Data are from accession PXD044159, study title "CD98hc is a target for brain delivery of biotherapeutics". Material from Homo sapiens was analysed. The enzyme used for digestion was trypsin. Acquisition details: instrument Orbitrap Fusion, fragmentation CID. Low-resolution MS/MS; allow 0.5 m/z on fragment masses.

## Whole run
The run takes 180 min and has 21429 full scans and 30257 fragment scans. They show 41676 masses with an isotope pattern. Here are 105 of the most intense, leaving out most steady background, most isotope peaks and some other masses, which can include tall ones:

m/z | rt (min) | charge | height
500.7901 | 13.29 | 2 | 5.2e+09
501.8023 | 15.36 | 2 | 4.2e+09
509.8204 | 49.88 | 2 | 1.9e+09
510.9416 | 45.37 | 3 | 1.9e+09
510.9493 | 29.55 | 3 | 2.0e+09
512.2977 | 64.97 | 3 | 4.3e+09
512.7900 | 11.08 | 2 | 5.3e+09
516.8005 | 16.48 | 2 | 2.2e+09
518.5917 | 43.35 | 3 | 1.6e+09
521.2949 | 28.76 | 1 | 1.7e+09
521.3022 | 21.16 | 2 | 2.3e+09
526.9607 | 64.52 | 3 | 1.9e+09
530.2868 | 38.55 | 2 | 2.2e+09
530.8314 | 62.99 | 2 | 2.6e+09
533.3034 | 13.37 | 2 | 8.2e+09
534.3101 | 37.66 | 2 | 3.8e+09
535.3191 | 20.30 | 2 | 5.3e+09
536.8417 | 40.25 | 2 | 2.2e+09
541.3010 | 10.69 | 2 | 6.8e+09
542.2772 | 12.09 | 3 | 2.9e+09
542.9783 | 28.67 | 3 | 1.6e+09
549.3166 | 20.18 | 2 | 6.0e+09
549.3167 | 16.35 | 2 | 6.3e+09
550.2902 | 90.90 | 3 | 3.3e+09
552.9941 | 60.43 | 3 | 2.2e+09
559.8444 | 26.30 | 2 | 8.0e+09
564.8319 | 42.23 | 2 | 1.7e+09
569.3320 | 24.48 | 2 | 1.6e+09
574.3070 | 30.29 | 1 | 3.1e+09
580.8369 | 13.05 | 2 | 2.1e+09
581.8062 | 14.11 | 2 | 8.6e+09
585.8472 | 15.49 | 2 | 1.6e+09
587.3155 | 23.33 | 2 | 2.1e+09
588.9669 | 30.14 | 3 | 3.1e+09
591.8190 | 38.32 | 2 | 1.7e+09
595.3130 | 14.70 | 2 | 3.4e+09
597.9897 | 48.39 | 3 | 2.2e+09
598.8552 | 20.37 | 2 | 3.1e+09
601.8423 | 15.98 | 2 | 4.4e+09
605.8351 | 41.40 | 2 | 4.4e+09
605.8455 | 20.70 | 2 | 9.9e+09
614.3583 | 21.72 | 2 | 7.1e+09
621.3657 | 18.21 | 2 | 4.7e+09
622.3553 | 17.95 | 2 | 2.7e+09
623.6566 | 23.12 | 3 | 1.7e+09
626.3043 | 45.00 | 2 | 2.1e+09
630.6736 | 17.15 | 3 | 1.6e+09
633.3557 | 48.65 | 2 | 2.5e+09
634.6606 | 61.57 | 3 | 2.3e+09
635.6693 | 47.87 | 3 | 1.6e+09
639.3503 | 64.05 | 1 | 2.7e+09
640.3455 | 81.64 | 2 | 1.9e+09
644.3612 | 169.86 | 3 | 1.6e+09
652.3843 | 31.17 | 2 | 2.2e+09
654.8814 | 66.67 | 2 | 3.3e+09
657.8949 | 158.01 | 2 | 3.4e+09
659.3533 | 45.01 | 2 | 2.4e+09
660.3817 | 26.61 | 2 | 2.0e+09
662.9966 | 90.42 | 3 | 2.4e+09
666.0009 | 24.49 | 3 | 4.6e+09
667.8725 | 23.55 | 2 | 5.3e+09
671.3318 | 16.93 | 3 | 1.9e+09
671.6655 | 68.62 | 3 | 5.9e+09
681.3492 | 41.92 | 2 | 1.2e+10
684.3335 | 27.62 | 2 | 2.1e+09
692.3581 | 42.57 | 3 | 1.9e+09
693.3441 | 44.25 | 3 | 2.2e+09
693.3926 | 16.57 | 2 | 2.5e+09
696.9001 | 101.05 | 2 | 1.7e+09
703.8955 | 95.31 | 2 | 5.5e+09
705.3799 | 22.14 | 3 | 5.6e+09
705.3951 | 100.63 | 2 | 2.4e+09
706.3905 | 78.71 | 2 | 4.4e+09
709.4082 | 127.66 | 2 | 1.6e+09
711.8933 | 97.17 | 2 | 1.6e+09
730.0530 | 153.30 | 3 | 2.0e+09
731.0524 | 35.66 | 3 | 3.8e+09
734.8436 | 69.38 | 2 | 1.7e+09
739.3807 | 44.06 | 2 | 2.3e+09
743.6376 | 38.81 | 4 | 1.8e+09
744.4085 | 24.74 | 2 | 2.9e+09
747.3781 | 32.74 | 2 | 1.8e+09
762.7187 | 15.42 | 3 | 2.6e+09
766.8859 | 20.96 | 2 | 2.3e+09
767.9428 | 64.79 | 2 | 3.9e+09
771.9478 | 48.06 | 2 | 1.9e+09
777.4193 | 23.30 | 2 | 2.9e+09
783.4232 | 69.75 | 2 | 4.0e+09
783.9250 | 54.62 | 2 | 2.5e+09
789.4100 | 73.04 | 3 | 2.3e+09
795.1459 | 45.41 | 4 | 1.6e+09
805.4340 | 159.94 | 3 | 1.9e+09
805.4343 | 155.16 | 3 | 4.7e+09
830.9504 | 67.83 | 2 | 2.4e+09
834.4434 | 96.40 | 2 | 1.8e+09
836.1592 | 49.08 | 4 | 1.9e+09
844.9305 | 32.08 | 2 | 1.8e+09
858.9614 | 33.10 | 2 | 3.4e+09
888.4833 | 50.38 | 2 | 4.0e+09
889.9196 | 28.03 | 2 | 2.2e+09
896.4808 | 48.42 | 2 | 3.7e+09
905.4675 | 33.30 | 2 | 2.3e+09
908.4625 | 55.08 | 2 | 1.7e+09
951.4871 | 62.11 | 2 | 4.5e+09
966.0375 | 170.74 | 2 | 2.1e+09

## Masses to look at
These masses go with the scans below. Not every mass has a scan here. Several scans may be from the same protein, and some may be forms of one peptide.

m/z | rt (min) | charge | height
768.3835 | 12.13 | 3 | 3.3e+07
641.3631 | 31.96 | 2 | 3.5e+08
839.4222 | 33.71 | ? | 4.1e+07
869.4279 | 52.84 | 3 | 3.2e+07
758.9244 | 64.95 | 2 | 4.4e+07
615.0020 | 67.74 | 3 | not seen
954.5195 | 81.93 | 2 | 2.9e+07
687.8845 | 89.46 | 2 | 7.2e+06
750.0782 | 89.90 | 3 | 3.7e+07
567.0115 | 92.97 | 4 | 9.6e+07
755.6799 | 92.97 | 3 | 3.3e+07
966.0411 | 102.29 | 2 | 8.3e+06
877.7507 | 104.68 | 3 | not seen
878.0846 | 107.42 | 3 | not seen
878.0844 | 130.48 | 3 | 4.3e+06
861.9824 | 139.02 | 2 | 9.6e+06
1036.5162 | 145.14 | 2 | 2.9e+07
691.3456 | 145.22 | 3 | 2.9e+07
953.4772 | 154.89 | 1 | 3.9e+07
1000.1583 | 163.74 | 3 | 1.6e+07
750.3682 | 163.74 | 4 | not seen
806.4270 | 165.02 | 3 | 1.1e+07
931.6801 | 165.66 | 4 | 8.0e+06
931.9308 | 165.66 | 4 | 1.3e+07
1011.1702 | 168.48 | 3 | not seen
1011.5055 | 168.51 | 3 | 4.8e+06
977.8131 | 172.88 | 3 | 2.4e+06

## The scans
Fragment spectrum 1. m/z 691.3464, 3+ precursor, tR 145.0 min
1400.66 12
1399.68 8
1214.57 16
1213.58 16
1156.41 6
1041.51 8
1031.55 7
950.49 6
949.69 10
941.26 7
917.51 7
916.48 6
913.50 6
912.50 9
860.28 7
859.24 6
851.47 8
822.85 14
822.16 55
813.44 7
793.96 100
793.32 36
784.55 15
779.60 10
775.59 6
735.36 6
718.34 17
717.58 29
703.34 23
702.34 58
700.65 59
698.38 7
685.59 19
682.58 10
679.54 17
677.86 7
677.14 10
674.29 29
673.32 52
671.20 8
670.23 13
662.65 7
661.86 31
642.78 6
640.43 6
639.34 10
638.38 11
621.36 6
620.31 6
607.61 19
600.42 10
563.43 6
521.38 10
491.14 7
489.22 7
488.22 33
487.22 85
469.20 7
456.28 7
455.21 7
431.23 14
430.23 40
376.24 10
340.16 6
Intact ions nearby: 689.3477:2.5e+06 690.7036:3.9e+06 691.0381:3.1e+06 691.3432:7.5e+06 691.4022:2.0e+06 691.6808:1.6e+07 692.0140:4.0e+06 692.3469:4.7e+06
Peak assignments: y4 = 430.23; y5 = 487.22; y6 = 673.32; y8 = 916.48; y9 = 1031.55; b4 = 702.34; b6 = 912.50; b7 = 1041.51; b7++ = 521.38; b8 = 1156.41; b9 = 1213.58; b9++ = 607.61; b10 = 1399.68; b10++ = 700.65; b12++ = 822.16; b15++ = 949.69; y5-H2O = 469.20; b11-H2O++ or y14-NH3++ = 784.55; b11++ or y14++ = 793.32; y4 iso1 = 431.23; y6 iso1 = 674.29; b4 iso1 = 703.34; b6 iso1 = 913.50; b9 iso1 = 1214.57
What it could be:
#1 [TMT6plex]-EETLPLEDGWWGPGTR (very high)
Source protein: Epoxide hydrolase 1 (EPHX1, P07099)

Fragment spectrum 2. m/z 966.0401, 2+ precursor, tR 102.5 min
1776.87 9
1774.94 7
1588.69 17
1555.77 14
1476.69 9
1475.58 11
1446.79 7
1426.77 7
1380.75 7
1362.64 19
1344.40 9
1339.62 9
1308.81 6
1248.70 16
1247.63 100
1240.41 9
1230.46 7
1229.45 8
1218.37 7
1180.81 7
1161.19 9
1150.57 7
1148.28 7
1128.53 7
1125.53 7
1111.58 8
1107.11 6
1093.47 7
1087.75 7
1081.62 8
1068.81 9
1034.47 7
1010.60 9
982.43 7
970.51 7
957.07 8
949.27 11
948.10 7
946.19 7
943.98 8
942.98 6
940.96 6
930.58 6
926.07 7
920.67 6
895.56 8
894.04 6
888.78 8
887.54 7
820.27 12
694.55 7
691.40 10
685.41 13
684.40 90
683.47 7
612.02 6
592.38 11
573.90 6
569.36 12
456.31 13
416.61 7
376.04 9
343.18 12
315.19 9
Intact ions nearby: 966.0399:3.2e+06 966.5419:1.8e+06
Peak assignments: y1 = 376.04; y3 = 592.38; y4 = 691.40; y5 = 820.27; y6 = 949.27; y8 = 1150.57; y9 = 1247.63; y10 = 1362.64; y11 = 1475.58; y12 = 1588.69; b1 = 343.18; b2 = 456.31; b3 = 569.36; b4 = 684.40; b6 = 895.56; b7 = 982.43; b8 = 1111.58; b9 = 1240.41; b10 = 1339.62; b11 = 1426.77; b12 = 1555.77; y9-H2O = 1229.45; b8-H2O = 1093.47; a1 = 315.19; precursor-H2O++ = 957.07; b4 iso1 = 685.41; y9 iso1 = 1248.70; y11 iso1 = 1476.69
What it could be:
#1 [TMT6plex]-ILLDPNSEEVSEK[TMT6plex] (very high)
Source protein: SWI/SNF-related matrix-associated actin-dependent regulator of chromatin subfamily A member 2 (SMARCA2, P51531)

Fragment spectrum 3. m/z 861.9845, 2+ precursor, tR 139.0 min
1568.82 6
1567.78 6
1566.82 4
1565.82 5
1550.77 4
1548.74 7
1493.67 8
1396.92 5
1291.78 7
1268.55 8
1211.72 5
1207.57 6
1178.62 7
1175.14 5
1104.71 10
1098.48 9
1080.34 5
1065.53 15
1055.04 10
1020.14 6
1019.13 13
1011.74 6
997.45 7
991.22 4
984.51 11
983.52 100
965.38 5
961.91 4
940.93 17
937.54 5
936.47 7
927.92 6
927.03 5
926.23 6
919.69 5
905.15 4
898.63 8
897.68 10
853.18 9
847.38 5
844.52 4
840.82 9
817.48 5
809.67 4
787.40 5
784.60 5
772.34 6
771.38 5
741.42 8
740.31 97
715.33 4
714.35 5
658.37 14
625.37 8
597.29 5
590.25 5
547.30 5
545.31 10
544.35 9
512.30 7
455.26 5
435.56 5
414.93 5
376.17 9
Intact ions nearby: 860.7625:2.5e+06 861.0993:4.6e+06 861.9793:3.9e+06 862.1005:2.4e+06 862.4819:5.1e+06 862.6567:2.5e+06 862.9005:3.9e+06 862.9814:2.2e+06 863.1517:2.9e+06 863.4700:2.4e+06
Peak assignments: y4 = 545.31; y5 = 658.37; y6 = 787.40; y8 = 983.52; y9 = 1098.48; y10 = 1211.72; y11 = 1268.55; b2 = 455.26; b3 = 512.30; b4 = 625.37; b5 = 740.31; b7 = 936.47; b8 = 1065.53; b9 = 1178.62; b10 = 1291.78; b12 = 1548.74; precursor-H2O++ = 853.18; b5 iso1 = 741.42; b7 iso1 = 937.54; y8 iso1 = 984.51
What it could be:
#1 [TMT6plex]-PQGLDPVEILQER (very high)
Source protein: SWI/SNF-related matrix-associated actin-dependent regulator of chromatin subfamily A member 2 (SMARCA2, P51531)

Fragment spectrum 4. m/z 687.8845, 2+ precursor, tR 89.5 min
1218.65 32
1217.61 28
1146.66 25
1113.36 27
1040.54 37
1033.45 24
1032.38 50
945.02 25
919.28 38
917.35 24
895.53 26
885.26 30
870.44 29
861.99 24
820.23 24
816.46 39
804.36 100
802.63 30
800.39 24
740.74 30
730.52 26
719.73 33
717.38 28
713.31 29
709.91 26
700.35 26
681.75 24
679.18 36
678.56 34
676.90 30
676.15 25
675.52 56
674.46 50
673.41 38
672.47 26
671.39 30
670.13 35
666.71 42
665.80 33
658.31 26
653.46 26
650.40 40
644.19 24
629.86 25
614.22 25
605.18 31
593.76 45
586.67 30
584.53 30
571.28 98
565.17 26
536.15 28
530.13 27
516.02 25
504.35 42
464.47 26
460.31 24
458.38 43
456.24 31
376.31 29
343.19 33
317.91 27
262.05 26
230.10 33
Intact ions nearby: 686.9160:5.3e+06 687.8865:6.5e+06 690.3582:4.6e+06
Peak assignments: y6 = 804.36; y7 = 919.28; y7++ = 460.31; y8 = 1032.38; b1 = 343.19; b2 = 456.24; b3 = 571.28; b4 = 700.35; b7 = 1040.54; y5-NH3 = 658.31; a5 = 800.39; precursor-H2O++ = 679.18; y8 iso1 = 1033.45
What it could be:
#1 [TMT6plex]-IIDEQLVC[Carbamidomethyl]R (high)
Source protein: Interferon-induced protein 44-like (IFI44L, Q53G44)

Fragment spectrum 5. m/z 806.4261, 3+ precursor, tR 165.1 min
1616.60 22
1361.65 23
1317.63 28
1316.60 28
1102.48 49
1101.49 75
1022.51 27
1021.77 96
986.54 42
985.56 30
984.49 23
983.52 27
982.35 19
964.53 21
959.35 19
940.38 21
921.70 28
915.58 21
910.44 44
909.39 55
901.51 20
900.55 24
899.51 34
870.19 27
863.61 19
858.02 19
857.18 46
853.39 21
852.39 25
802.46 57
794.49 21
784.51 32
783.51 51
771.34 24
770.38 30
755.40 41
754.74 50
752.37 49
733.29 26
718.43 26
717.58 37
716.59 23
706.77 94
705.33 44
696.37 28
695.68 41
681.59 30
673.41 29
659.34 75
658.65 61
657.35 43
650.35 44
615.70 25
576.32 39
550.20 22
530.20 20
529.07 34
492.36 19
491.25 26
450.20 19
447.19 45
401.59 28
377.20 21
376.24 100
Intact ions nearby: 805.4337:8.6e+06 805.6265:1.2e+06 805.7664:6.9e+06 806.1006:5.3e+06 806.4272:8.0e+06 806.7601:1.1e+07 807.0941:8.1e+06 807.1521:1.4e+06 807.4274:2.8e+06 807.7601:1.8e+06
Peak assignments: y1 = 376.24; y2 = 447.19; y3 = 576.32; y4 = 705.33; y5 = 852.39; y6 = 909.39; y9 = 1316.60; y9++ = 658.65; y10++ = 716.59; b5 = 657.35; b6 = 770.38; b7 = 899.51; b7++ = 450.20; b8 = 986.54; b9 = 1101.49; b11 = 1361.65; b11++ = 681.59; b12++ = 754.74; b13++ = 783.51; b14++ = 857.18; b17++ = 1021.77; b15++ or y14-H2O++ = 921.70; y1 iso1 = 377.20; b7 iso1 = 900.55; b9 iso1 = 1102.48; y9 iso1 = 1317.63
What it could be:
#1 [TMT6plex]-AVSAVLESDPYFGFEEAK[TMT6plex] (very high)
Source protein: 4'-phosphopantetheine phosphatase (PANK4, Q9NVE7)

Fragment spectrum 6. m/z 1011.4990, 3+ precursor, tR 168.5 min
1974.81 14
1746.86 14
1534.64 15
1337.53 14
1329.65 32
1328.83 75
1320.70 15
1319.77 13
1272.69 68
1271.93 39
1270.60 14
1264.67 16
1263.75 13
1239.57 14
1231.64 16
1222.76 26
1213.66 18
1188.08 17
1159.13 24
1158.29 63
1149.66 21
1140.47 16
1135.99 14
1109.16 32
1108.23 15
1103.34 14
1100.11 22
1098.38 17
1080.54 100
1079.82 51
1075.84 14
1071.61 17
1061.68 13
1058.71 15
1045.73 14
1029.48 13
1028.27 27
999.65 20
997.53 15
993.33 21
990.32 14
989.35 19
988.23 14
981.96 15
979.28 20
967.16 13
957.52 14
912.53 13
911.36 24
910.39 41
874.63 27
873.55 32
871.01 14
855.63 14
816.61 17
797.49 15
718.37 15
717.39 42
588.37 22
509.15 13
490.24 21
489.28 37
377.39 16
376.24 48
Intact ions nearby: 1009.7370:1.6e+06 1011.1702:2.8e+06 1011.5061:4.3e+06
Peak assignments: y1 = 376.24; y2 = 489.28; y3 = 588.37; y4 = 717.39; y5 = 816.61; y6 = 873.55; y8 = 1058.71; b7 = 997.53; b8 = 1098.38; b15 = 1974.81; b15++ = 988.23; b17++ = 1080.54; b18++ = 1109.16; b19++ = 1158.29; b21++ = 1272.69; b22++ = 1328.83; b17-H2O++ = 1071.61; b18-H2O++ = 1100.11; b19-H2O++ = 1149.66; b21-H2O++ = 1263.75; b6 or y14++ = 910.39; y1 iso1 = 377.39; y4 iso1 = 718.37
What it could be:
#1 [TMT6plex]-SFDSMISTN[Deamidated]C[Carbamidomethyl]TEELENAGVEVLK[TMT6plex] (high)
Source protein: Glutathione reductase, mitochondrial (GSR, P00390)

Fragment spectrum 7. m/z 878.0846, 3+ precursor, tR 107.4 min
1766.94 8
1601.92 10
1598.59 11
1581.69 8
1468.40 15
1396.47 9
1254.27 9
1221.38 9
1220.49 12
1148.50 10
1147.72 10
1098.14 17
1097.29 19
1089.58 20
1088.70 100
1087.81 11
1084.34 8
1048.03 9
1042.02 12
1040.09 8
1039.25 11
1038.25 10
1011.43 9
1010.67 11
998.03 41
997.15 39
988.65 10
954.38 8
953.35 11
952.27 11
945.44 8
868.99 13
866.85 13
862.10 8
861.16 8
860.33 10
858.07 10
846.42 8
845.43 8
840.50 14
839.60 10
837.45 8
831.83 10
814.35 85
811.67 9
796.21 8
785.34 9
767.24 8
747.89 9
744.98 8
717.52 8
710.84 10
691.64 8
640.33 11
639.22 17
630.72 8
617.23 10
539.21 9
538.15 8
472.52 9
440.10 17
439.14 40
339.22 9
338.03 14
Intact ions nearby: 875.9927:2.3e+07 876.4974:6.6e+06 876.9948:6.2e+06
Peak assignments: y2 = 338.03; y3 = 439.14; y4 = 538.15; y5 = 639.22; y8 = 953.35; y9 = 1084.34; y14++ = 866.85; y18++ = 1088.70; b5 = 785.34; b9++ = 630.72; b10++ = 710.84; b12++ = 840.50; b15++ = 997.15; b16++ = 1048.03; b17++ = 1097.29; b5-H2O = 767.24; b19-H2O++ = 1220.49; y8 iso1 = 954.38
What it could be:
#1 [TMT6plex]-LIEAEDN[Deamidated]MNC[Carbamidomethyl]QMSNITVTYR (low)
#2 [TMT6plex]-LIEAEDNMN[Deamidated]C[Carbamidomethyl]QMSNITVTYR (very low)
#3 [TMT6plex]-LIEAEDNMNC[Carbamidomethyl]QMSNITVTYR selected as M+1 (very low)
Source protein: Small nuclear ribonucleoprotein Sm D3 (SNRPD3, P62318)

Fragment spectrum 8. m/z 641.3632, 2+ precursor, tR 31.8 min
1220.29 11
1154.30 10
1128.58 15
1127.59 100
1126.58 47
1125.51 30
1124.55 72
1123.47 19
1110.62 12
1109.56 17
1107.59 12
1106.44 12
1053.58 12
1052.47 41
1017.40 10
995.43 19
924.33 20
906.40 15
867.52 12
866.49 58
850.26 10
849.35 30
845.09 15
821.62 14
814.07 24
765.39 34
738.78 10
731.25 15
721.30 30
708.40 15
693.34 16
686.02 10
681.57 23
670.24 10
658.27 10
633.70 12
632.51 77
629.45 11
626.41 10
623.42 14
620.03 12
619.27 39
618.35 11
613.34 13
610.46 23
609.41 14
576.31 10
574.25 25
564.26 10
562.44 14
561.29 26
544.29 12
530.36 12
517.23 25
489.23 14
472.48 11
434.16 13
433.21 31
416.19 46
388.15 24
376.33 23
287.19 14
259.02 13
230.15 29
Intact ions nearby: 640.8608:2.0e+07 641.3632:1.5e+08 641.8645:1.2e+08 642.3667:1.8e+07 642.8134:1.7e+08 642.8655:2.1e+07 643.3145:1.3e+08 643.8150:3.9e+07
Peak assignments: y1 = 376.33; y2 = 433.21; y3 = 561.29; y4 = 708.40; y5 = 765.39; y6 = 866.49; y7 = 995.43; b1 = 287.19; b2 = 416.19; b3 = 517.23; b4 = 574.25; b5 = 721.30; b6 = 849.35; b7 = 906.40; y3-NH3 = 544.29; a2 = 388.15; a3 = 489.23; a5 = 693.34; precursor-H2O++ = 632.51; y2 iso1 = 434.16; b6 iso1 = 850.26; y6 iso1 = 867.52
What it could be:
#1 [TMT6plex]-GETGFQGK[TMT6plex] (very high)
Source protein: Collagen alpha-1(V) chain (COL5A1, P20908) (or a close relative)

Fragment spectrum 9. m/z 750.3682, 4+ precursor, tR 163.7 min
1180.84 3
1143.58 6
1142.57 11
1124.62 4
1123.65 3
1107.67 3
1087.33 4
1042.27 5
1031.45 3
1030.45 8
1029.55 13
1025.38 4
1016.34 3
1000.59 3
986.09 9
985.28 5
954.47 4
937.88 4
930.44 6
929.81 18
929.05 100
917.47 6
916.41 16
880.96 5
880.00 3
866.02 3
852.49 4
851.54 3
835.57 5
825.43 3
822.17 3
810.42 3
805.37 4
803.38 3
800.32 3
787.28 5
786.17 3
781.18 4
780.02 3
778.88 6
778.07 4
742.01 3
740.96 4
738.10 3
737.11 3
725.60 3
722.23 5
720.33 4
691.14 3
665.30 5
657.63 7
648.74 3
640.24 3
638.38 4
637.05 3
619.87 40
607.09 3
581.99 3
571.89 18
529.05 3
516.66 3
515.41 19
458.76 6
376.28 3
Peak assignments: y16++ = 929.05; y16+++ = 619.87; b5 = 787.28; b6 = 916.41; b7 = 1029.55; b7++ = 515.41; b8 = 1142.57; b8++ = 571.89; b6 iso1 = 917.47; b7 iso1 = 1030.45; b8 iso1 = 1143.58
What it could be:
#1 [TMT6plex]-GIEEEEILPGFILC[Carbamidomethyl]DPNNLC[Carbamidomethyl]HSGR (high)
Source protein: Eukaryotic peptide chain release factor GTP-binding subunit ERF3A (GSPT1, P15170)

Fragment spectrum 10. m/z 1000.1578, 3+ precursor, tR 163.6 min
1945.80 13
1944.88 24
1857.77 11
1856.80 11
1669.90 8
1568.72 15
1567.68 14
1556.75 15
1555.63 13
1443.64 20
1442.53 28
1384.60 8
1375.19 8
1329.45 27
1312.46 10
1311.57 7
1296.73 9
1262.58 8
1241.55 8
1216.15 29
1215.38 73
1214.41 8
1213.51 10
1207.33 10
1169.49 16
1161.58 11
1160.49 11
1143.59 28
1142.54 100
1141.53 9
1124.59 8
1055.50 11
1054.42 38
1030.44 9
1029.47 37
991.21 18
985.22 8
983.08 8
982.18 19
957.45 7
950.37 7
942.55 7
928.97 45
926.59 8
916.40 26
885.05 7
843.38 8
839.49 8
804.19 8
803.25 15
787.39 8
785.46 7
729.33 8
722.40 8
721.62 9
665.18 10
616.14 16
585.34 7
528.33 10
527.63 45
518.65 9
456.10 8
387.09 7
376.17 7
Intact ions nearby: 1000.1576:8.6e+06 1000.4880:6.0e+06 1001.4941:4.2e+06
The same neutral mass as scan 9, at another charge and at about the same time. Recurring here: that scan's b5, b6, b7, b8 and y16++.
Peak assignments: y4 = 456.10; y5 = 616.14; y6 = 729.33; y7 = 843.38; y8 = 957.45; y9 = 1054.42; y9++ = 527.63; y10 = 1169.49; y10++ = 585.34; y11 = 1329.45; y11++ = 665.18; y12 = 1442.53; y12++ = 721.62; y13 = 1555.63; y16 = 1856.80; y16++ = 928.97; y17++ = 985.22; b5 = 787.39; b6 = 916.40; b7 = 1029.47; b8 = 1142.54; b10 = 1296.73; b12 = 1556.75; b13 = 1669.90; b15 = 1944.88; b22++ = 1384.60; y11-H2O = 1311.57; y11-NH3 = 1312.46; b8-H2O = 1124.59; b22-H2O++ = 1375.19; b7 iso1 = 1030.44; y9 iso1 = 1055.50; b8 iso1 = 1143.59; y16 iso1 = 1857.77; b15 iso1 = 1945.80
What it could be:
#1 [TMT6plex]-GIEEEEILPGFILC[Carbamidomethyl]DPNNLC[Carbamidomethyl]HSGR (very high)
Source protein: Eukaryotic peptide chain release factor GTP-binding subunit ERF3A (GSPT1, P15170)

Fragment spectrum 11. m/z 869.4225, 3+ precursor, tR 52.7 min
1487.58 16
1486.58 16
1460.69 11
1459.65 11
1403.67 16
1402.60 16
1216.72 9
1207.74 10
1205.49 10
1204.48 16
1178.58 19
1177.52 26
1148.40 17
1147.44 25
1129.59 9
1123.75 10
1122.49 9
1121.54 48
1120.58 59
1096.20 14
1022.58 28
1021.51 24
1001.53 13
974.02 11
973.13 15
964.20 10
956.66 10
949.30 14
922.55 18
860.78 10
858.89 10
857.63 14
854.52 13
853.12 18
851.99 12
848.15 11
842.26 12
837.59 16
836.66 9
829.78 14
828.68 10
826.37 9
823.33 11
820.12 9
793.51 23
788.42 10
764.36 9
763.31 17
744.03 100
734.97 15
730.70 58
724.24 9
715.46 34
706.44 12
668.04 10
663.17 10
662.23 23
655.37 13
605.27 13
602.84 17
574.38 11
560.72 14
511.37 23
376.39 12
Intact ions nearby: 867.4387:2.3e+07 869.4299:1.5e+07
Peak assignments: y5 = 605.27; y6 = 662.23; y7 = 763.31; y9 = 949.30; y11 = 1147.44; y11++ = 574.38; y12 = 1204.48; y12++ = 602.84; y14++ = 715.46; y15 = 1486.58; y15++ = 744.03; y16++ = 793.51; b5 = 655.37; b9 = 1021.51; b10 = 1120.58; b11 = 1177.52; b14 = 1459.65; b14++ = 730.70; b19++ = 973.13; b20++ = 1001.53; b22++ = 1123.75; b24++ = 1216.72; y14-H2O++ = 706.44; b24-H2O++ = 1207.74; b18++ or b8 = 922.55; y6 iso1 = 663.17; y7 iso1 = 764.36; b10 iso1 = 1121.54; y11 iso1 = 1148.40; b11 iso1 = 1178.58; y12 iso1 = 1205.49; b14 iso1 = 1460.69; y15 iso1 = 1487.58
What it could be:
#1 [TMT6plex]-TGPP[Oxidation]GPP[Oxidation]GVVGPQGPTGETGPM[Oxidation]GER (very low)
#2 [TMT6plex]-TGPP[Oxidation]GPP[Oxidation]GVVGPQGPTGETGP[Oxidation]MGER (very low)
Source protein: Collagen alpha-1(V) chain (COL5A1, P20908), if the peptide is right

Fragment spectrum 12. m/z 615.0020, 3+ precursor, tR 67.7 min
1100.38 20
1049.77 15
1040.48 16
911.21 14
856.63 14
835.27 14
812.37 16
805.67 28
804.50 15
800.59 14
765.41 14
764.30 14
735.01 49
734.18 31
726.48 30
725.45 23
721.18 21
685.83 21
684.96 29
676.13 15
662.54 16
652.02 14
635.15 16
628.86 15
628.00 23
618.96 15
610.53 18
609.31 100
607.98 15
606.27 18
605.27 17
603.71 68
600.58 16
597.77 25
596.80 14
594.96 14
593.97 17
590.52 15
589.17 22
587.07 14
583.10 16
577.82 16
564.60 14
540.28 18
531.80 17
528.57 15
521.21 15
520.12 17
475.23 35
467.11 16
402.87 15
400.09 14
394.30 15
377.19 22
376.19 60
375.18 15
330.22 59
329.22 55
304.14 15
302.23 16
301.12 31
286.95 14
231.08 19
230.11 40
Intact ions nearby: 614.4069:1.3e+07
Peak assignments: y1 = 376.19; y2 = 475.23; y3 = 589.17; y5 = 804.50; y7++ = 540.28; y9++ = 662.54; b6 = 635.15; b7 = 764.30; b8 = 911.21; b11++ = 628.00; b12++ = 684.96; b13++ = 734.18; b13-H2O++ = 725.45; b5 or b9++ = 520.12; precursor-H2O+++ = 609.31
What it could be:
#1 GHIIVDEFQNTNVK[TMT6plex] (very high)
Source protein: Glutathione reductase, mitochondrial (GSR, P00390)

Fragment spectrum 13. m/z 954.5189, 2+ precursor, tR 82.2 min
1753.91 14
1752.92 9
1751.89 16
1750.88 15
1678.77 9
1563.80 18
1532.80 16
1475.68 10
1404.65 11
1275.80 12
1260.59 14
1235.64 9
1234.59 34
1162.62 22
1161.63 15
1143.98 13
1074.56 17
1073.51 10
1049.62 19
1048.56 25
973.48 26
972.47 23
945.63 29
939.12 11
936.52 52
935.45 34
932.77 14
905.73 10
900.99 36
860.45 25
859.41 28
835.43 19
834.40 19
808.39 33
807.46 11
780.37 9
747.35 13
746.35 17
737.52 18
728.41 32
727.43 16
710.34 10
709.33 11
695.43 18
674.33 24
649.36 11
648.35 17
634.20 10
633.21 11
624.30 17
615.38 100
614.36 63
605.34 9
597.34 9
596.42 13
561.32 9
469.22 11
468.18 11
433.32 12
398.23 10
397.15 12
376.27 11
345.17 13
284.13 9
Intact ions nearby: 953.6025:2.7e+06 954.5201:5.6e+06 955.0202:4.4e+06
Peak assignments: y1 = 376.27; y8 = 1234.59; y11 = 1563.80; b1 = 345.17; b4 = 674.33; b10 = 1404.65; b11 = 1532.80; y4-H2O = 727.43; y4-NH3 = 728.41; precursor-H2O++ = 945.63; y8 iso1 = 1235.64
What it could be:
#1 [TMT6plex]-DSLEPTYQQLQK[TMT6plex] (low)
Source protein: Tetratricopeptide repeat protein 28 (TTC28, Q96AY4), if the peptide is right

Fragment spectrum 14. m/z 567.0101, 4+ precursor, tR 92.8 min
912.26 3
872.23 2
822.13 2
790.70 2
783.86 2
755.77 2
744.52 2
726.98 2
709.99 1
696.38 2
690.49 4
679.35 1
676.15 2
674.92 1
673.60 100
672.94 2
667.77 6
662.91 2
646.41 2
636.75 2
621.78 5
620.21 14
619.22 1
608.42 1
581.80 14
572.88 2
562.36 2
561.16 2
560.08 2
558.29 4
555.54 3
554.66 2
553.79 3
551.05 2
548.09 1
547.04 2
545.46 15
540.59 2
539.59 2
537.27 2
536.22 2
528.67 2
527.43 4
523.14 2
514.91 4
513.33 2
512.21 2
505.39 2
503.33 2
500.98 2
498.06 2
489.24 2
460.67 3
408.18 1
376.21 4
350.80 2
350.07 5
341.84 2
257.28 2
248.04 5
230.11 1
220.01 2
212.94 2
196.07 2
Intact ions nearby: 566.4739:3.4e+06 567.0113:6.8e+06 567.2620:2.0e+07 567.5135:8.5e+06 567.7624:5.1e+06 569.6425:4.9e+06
Peak assignments: y1 = 376.21; y2 = 513.33; y2++ = 257.28; y6++ = 514.91; y8++ = 621.78; y9++ = 690.49; y11++ = 790.70; y12+++ = 581.80; y13+++ = 620.21; y14+++ = 673.60; b2 = 248.04; b4 = 523.14; b13++ = 783.86
What it could be:
#1 SC[Carbamidomethyl]C[Carbamidomethyl]DYSLHVDISEWHK[TMT6plex] (very high)
Source protein: Dihydropyrimidinase-related protein 2 (DPYSL2, Q16555)

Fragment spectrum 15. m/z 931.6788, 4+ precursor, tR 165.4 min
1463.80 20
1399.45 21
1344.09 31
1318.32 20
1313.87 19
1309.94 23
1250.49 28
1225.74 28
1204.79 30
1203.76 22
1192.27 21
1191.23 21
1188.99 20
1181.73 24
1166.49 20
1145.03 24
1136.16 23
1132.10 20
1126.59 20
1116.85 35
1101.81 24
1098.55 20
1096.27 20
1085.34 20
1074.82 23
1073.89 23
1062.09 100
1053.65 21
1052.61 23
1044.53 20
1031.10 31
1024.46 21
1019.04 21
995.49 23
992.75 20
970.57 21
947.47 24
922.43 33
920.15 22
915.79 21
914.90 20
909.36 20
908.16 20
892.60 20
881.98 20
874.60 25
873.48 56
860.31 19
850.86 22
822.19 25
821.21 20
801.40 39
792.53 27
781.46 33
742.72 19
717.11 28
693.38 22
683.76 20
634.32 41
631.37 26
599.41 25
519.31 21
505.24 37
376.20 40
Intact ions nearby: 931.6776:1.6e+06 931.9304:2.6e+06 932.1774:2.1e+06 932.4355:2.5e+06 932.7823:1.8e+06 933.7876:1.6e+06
Peak assignments: y1 = 376.20; y2 = 505.24; y3 = 634.32; y4 = 781.46; y5 = 909.36; y6++ = 519.31; y7++ = 599.41; y10++ = 801.40; y11++ = 850.86; y12++ = 914.90; y16++ = 1166.49; y18++ = 1313.87; b6 = 873.48; b8 = 1098.55; b16++ = 1062.09; b20++ = 1344.09; b17-H2O++ = 1126.59; b18-H2O++ = 1191.23; b7 or y13-H2O++ = 970.57; b6 iso1 = 874.60
What it could be:
#1 [TMT6plex]-ELDQGTPQYMENMEQVFEQC[Carbamidomethyl]QQFEEK[TMT6plex] (very high)
Source protein: Protein kinase C and casein kinase substrate in neurons protein 2 (PACSIN2, Q9UNF0)

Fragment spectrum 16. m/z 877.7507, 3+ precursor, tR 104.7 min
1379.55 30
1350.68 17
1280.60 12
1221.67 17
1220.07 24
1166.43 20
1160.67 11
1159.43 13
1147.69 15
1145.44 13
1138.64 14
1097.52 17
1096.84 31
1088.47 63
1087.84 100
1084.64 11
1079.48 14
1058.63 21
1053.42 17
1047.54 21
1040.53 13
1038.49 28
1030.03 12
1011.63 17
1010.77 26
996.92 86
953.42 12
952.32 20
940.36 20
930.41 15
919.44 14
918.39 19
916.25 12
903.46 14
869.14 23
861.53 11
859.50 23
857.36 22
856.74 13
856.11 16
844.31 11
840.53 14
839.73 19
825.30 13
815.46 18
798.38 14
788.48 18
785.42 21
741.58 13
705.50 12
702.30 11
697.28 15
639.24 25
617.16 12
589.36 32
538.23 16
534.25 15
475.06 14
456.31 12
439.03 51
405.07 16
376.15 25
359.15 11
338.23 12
Peak assignments: y2 = 338.23; y3 = 439.03; y4 = 538.23; y5 = 639.24; y9 = 1084.64; y18++ = 1088.47; b2 = 456.31; b5 = 785.42; b8 = 1145.44; b12++ = 839.73; b14++ = 940.36; b15++ = 996.92; b16++ = 1047.54; b17++ = 1096.84; b18++ = 1147.69; b18-H2O++ = 1138.64
What it could be:
#1 [TMT6plex]-LIEAEDNMNC[Carbamidomethyl]QMSNITVTYR (high)
Source protein: Small nuclear ribonucleoprotein Sm D3 (SNRPD3, P62318)

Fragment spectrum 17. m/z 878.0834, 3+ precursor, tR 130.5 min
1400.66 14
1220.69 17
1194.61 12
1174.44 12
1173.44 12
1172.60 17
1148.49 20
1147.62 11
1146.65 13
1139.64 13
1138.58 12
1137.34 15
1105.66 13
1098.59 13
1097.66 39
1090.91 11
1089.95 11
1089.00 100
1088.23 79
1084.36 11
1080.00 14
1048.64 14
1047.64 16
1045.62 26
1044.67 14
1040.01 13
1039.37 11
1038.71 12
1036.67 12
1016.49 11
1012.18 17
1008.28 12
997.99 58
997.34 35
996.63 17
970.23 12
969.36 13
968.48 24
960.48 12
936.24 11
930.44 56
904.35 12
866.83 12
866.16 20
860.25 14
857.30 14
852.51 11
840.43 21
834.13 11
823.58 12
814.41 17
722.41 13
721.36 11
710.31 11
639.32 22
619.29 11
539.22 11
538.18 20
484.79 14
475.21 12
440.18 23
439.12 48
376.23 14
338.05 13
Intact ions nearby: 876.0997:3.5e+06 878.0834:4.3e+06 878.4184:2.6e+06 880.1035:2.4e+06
Peak assignments: y2 = 338.05; y3 = 439.12; y4 = 538.18; y5 = 639.32; y9 = 1084.36; y14++ = 866.83; y18++ = 1089.00; b8 = 1146.65; b12++ = 840.43; b15++ = 997.34; b17++ = 1097.66; b19-H2O++ = 1220.69; b8 iso1 = 1147.62
What it could be:
#1 [TMT6plex]-LIEAEDN[Deamidated]MNC[Carbamidomethyl]QMSNITVTYR (low)
#2 [TMT6plex]-LIEAEDNMNC[Carbamidomethyl]Q[Deamidated]MSNITVTYR (very low)
#3 [TMT6plex]-LIEAEDNMNC[Carbamidomethyl]QMSNITVTYR selected as M+1 (very low)
#4 [TMT6plex]-LIEAEDNMN[Deamidated]C[Carbamidomethyl]QMSNITVTYR (very low)
Source protein: Small nuclear ribonucleoprotein Sm D3 (SNRPD3, P62318), if the peptide is right

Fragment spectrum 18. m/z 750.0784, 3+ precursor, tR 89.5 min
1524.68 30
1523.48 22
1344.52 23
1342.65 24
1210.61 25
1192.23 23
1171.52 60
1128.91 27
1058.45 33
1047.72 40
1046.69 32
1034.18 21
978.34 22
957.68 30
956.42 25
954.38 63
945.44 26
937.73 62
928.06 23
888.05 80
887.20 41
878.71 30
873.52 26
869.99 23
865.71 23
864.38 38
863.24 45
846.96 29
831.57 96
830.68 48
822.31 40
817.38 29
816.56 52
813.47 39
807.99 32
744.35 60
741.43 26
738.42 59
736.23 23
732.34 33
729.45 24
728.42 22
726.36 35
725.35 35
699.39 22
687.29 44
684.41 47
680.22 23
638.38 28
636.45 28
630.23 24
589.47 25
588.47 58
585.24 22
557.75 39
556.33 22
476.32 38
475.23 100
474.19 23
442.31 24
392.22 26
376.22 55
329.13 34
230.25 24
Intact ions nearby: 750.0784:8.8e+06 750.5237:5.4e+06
Peak assignments: y1 = 376.22; y2 = 475.23; y3 = 588.47; y4 = 725.35; y9++ = 636.45; y13++ = 888.05; b2 = 474.19; b5 = 863.24; b12++ = 830.68; b13++ = 887.20; b9-H2O++ = 638.38; b14-H2O++ = 928.06; precursor-H2O+++ = 744.35; y2 iso1 = 476.32; y3 iso1 = 589.47
What it could be:
#1 [TMT6plex]-DEYLINSQTTEHIVK[TMT6plex] (very high)
Source protein: Isoleucine--tRNA ligase, mitochondrial (IARS2, Q9NSE4)

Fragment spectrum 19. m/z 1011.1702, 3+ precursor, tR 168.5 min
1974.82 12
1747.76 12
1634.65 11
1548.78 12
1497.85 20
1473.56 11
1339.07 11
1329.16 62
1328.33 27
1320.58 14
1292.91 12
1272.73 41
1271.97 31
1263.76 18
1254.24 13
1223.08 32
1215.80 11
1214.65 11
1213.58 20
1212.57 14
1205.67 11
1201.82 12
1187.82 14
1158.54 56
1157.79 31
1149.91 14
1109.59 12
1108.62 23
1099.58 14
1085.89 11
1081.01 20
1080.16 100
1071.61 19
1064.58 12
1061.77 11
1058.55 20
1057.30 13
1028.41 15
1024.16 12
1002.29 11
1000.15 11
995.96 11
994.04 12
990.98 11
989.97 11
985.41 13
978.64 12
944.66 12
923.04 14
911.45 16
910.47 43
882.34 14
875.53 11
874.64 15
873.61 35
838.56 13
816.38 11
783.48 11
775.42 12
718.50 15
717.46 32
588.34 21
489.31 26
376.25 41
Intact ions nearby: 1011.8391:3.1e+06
Compared with scan 6, this peptide measures about 0.99 Da lighter. Shared peaks include that scan's b19++, y1, y2, y3, y4, y5, y6 and y8.
Peak assignments: y1 = 376.25; y2 = 489.31; y3 = 588.34; y4 = 717.46; y5 = 816.38; y6 = 873.61; y7 = 944.66; y8 = 1058.55; y17++ = 1061.77; b9 = 1212.57; b11 = 1473.56; b14++ = 923.04; b17++ = 1080.16; b18++ = 1108.62; b19++ = 1157.79; b21++ = 1271.97; b15-H2O++ = 978.64; b18-H2O++ = 1099.58; b20-H2O++ = 1213.58; b6 or y14++ = 910.47; y4 iso1 = 718.50; y6 iso1 = 874.64
What it could be:
#1 [TMT6plex]-SFDSMISTNC[Carbamidomethyl]TEELENAGVEVLK[TMT6plex] (very high)
Source protein: Glutathione reductase, mitochondrial (GSR, P00390)

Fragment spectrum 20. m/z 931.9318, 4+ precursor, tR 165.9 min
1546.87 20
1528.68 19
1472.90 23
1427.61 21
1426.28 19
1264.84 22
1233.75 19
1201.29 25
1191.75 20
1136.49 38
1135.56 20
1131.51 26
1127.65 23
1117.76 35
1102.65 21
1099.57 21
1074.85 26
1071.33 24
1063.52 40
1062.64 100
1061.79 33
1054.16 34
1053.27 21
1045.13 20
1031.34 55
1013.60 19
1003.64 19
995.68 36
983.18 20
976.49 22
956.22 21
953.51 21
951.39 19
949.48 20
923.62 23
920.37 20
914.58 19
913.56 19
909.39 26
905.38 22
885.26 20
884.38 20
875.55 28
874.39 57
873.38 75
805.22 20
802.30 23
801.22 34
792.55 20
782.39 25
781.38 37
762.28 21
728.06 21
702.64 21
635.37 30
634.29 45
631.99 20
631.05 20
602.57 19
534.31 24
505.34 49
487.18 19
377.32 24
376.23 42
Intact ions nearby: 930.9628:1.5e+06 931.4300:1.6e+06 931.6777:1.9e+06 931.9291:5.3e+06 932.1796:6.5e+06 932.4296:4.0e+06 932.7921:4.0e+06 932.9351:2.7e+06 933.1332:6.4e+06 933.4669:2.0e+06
Peak assignments: y1 = 376.23; y2 = 505.34; y3 = 634.29; y4 = 781.38; y5 = 909.39; y9++ = 728.06; y14++ = 1045.13; y20++ = 1426.28; b6 = 873.38; b13++ = 884.38; b16++ = 1061.79; b17++ = 1135.56; b7-NH3 = 953.51
What it could be:
#1 [TMT6plex]-ELDQGTPQYMENMEQVFEQC[Carbamidomethyl]QQFEEK[TMT6plex] selected as M+1 (low)
#2 [TMT6plex]-ELDQ[Deamidated]GTPQYMENMEQVFEQC[Carbamidomethyl]QQFEEK[TMT6plex] (very low)
#3 [TMT6plex]-ELDQGTPQ[Deamidated]YMENMEQVFEQC[Carbamidomethyl]QQFEEK[TMT6plex] (very low)
Source protein: Protein kinase C and casein kinase substrate in neurons protein 2 (PACSIN2, Q9UNF0)

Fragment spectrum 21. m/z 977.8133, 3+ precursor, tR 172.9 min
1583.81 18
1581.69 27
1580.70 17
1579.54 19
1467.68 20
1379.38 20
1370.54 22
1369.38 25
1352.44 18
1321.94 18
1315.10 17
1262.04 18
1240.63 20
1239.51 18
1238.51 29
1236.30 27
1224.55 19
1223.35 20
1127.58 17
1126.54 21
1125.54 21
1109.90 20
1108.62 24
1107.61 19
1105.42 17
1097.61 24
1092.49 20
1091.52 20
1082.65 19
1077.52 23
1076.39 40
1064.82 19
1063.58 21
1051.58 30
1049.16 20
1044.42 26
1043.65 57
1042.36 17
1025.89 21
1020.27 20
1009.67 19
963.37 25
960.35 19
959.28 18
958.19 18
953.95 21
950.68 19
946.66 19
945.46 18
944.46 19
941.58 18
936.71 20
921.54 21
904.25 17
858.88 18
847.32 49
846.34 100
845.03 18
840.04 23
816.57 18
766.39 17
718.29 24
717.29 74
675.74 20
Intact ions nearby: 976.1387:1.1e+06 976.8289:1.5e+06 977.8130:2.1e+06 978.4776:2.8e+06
Peak assignments: y8 = 846.34; y12++ = 675.74; b5 = 717.29; b8 = 1076.39; b12 = 1581.69; b13++ = 840.04; b14++ = 921.54; b16++ = 1043.65; b23++ = 1379.38; y9-H2O or b7-H2O = 959.28; b5 iso1 = 718.29; y8 iso1 = 847.32; b8 iso1 = 1077.52
What it could be:
#1 [TMT6plex]-DTTAVPYVFQDDPYLMPASSLESR (high)
Source protein: Small ribosomal subunit protein mS39 (PTCD3, Q96EY7)

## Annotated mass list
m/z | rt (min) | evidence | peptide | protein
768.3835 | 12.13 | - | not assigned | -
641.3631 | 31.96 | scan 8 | [TMT6plex]-GETGFQGK[TMT6plex] | COL5A1 (or a close relative)
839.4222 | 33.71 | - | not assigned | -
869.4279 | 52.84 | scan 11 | [TMT6plex]-TGPP[Oxidation]GPP[Oxidation]GVVGPQGPTGETGPM[Oxidation]GER (only a guess) | COL5A1, if the peptide is right
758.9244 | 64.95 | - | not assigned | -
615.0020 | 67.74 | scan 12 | GHIIVDEFQNTNVK[TMT6plex] | GSR
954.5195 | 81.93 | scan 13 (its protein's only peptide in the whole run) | [TMT6plex]-DSLEPTYQQLQK[TMT6plex] (only a guess) | TTC28, if the peptide is right (rests on one peptide)
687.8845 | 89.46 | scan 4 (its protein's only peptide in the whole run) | [TMT6plex]-IIDEQLVC[Carbamidomethyl]R | IFI44L (rests on one peptide)
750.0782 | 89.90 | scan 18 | [TMT6plex]-DEYLINSQTTEHIVK[TMT6plex] | IARS2
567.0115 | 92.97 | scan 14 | SC[Carbamidomethyl]C[Carbamidomethyl]DYSLHVDISEWHK[TMT6plex] | DPYSL2
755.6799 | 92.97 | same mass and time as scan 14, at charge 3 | SC[Carbamidomethyl]C[Carbamidomethyl]DYSLHVDISEWHK[TMT6plex] | DPYSL2
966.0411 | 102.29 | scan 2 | [TMT6plex]-ILLDPNSEEVSEK[TMT6plex] | SMARCA2
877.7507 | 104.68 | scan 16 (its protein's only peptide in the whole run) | [TMT6plex]-LIEAEDNMNC[Carbamidomethyl]QMSNITVTYR | SNRPD3 (rests on one peptide)
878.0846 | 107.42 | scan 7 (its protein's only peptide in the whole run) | [TMT6plex]-LIEAEDN[Deamidated]MNC[Carbamidomethyl]QMSNITVTYR (modification uncertain) | SNRPD3 (rests on one peptide)
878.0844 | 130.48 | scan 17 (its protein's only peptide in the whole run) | [TMT6plex]-LIEAEDN[Deamidated]MNC[Carbamidomethyl]QMSNITVTYR (only a guess) | SNRPD3, if the peptide is right (rests on one peptide)
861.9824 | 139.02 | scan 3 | [TMT6plex]-PQGLDPVEILQER | SMARCA2
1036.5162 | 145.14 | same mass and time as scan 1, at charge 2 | [TMT6plex]-EETLPLEDGWWGPGTR | EPHX1
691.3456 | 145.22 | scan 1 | [TMT6plex]-EETLPLEDGWWGPGTR | EPHX1
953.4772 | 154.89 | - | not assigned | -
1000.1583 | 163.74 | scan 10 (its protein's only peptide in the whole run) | [TMT6plex]-GIEEEEILPGFILC[Carbamidomethyl]DPNNLC[Carbamidomethyl]HSGR | GSPT1 (rests on one peptide)
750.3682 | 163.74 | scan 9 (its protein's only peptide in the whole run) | [TMT6plex]-GIEEEEILPGFILC[Carbamidomethyl]DPNNLC[Carbamidomethyl]HSGR | GSPT1 (rests on one peptide)
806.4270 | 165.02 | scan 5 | [TMT6plex]-AVSAVLESDPYFGFEEAK[TMT6plex] | PANK4
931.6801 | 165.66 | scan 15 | [TMT6plex]-ELDQGTPQYMENMEQVFEQC[Carbamidomethyl]QQFEEK[TMT6plex] | PACSIN2
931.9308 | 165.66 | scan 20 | [TMT6plex]-ELDQGTPQYMENMEQVFEQC[Carbamidomethyl]QQFEEK[TMT6plex] selected as M+1 (modification uncertain) | PACSIN2
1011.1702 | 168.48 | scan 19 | [TMT6plex]-SFDSMISTNC[Carbamidomethyl]TEELENAGVEVLK[TMT6plex] | GSR
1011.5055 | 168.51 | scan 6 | [TMT6plex]-SFDSMISTN[Deamidated]C[Carbamidomethyl]TEELENAGVEVLK[TMT6plex] | GSR
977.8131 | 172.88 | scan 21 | [TMT6plex]-DTTAVPYVFQDDPYLMPASSLESR | PTCD3

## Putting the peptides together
- Scans 2 and 3: 2 peptides of SWI/SNF-related matrix-associated actin-dependent regulator of chromatin subfamily A member 2 (SMARCA2, P51531). These scans cover residues 334-346 and 660-672 of its 1590 residues.
- Scans 6, 12 and 19: 2 peptides of Glutathione reductase, mitochondrial (GSR, P00390). These scans cover residues 269-291 and 355-368 of its 522 residues.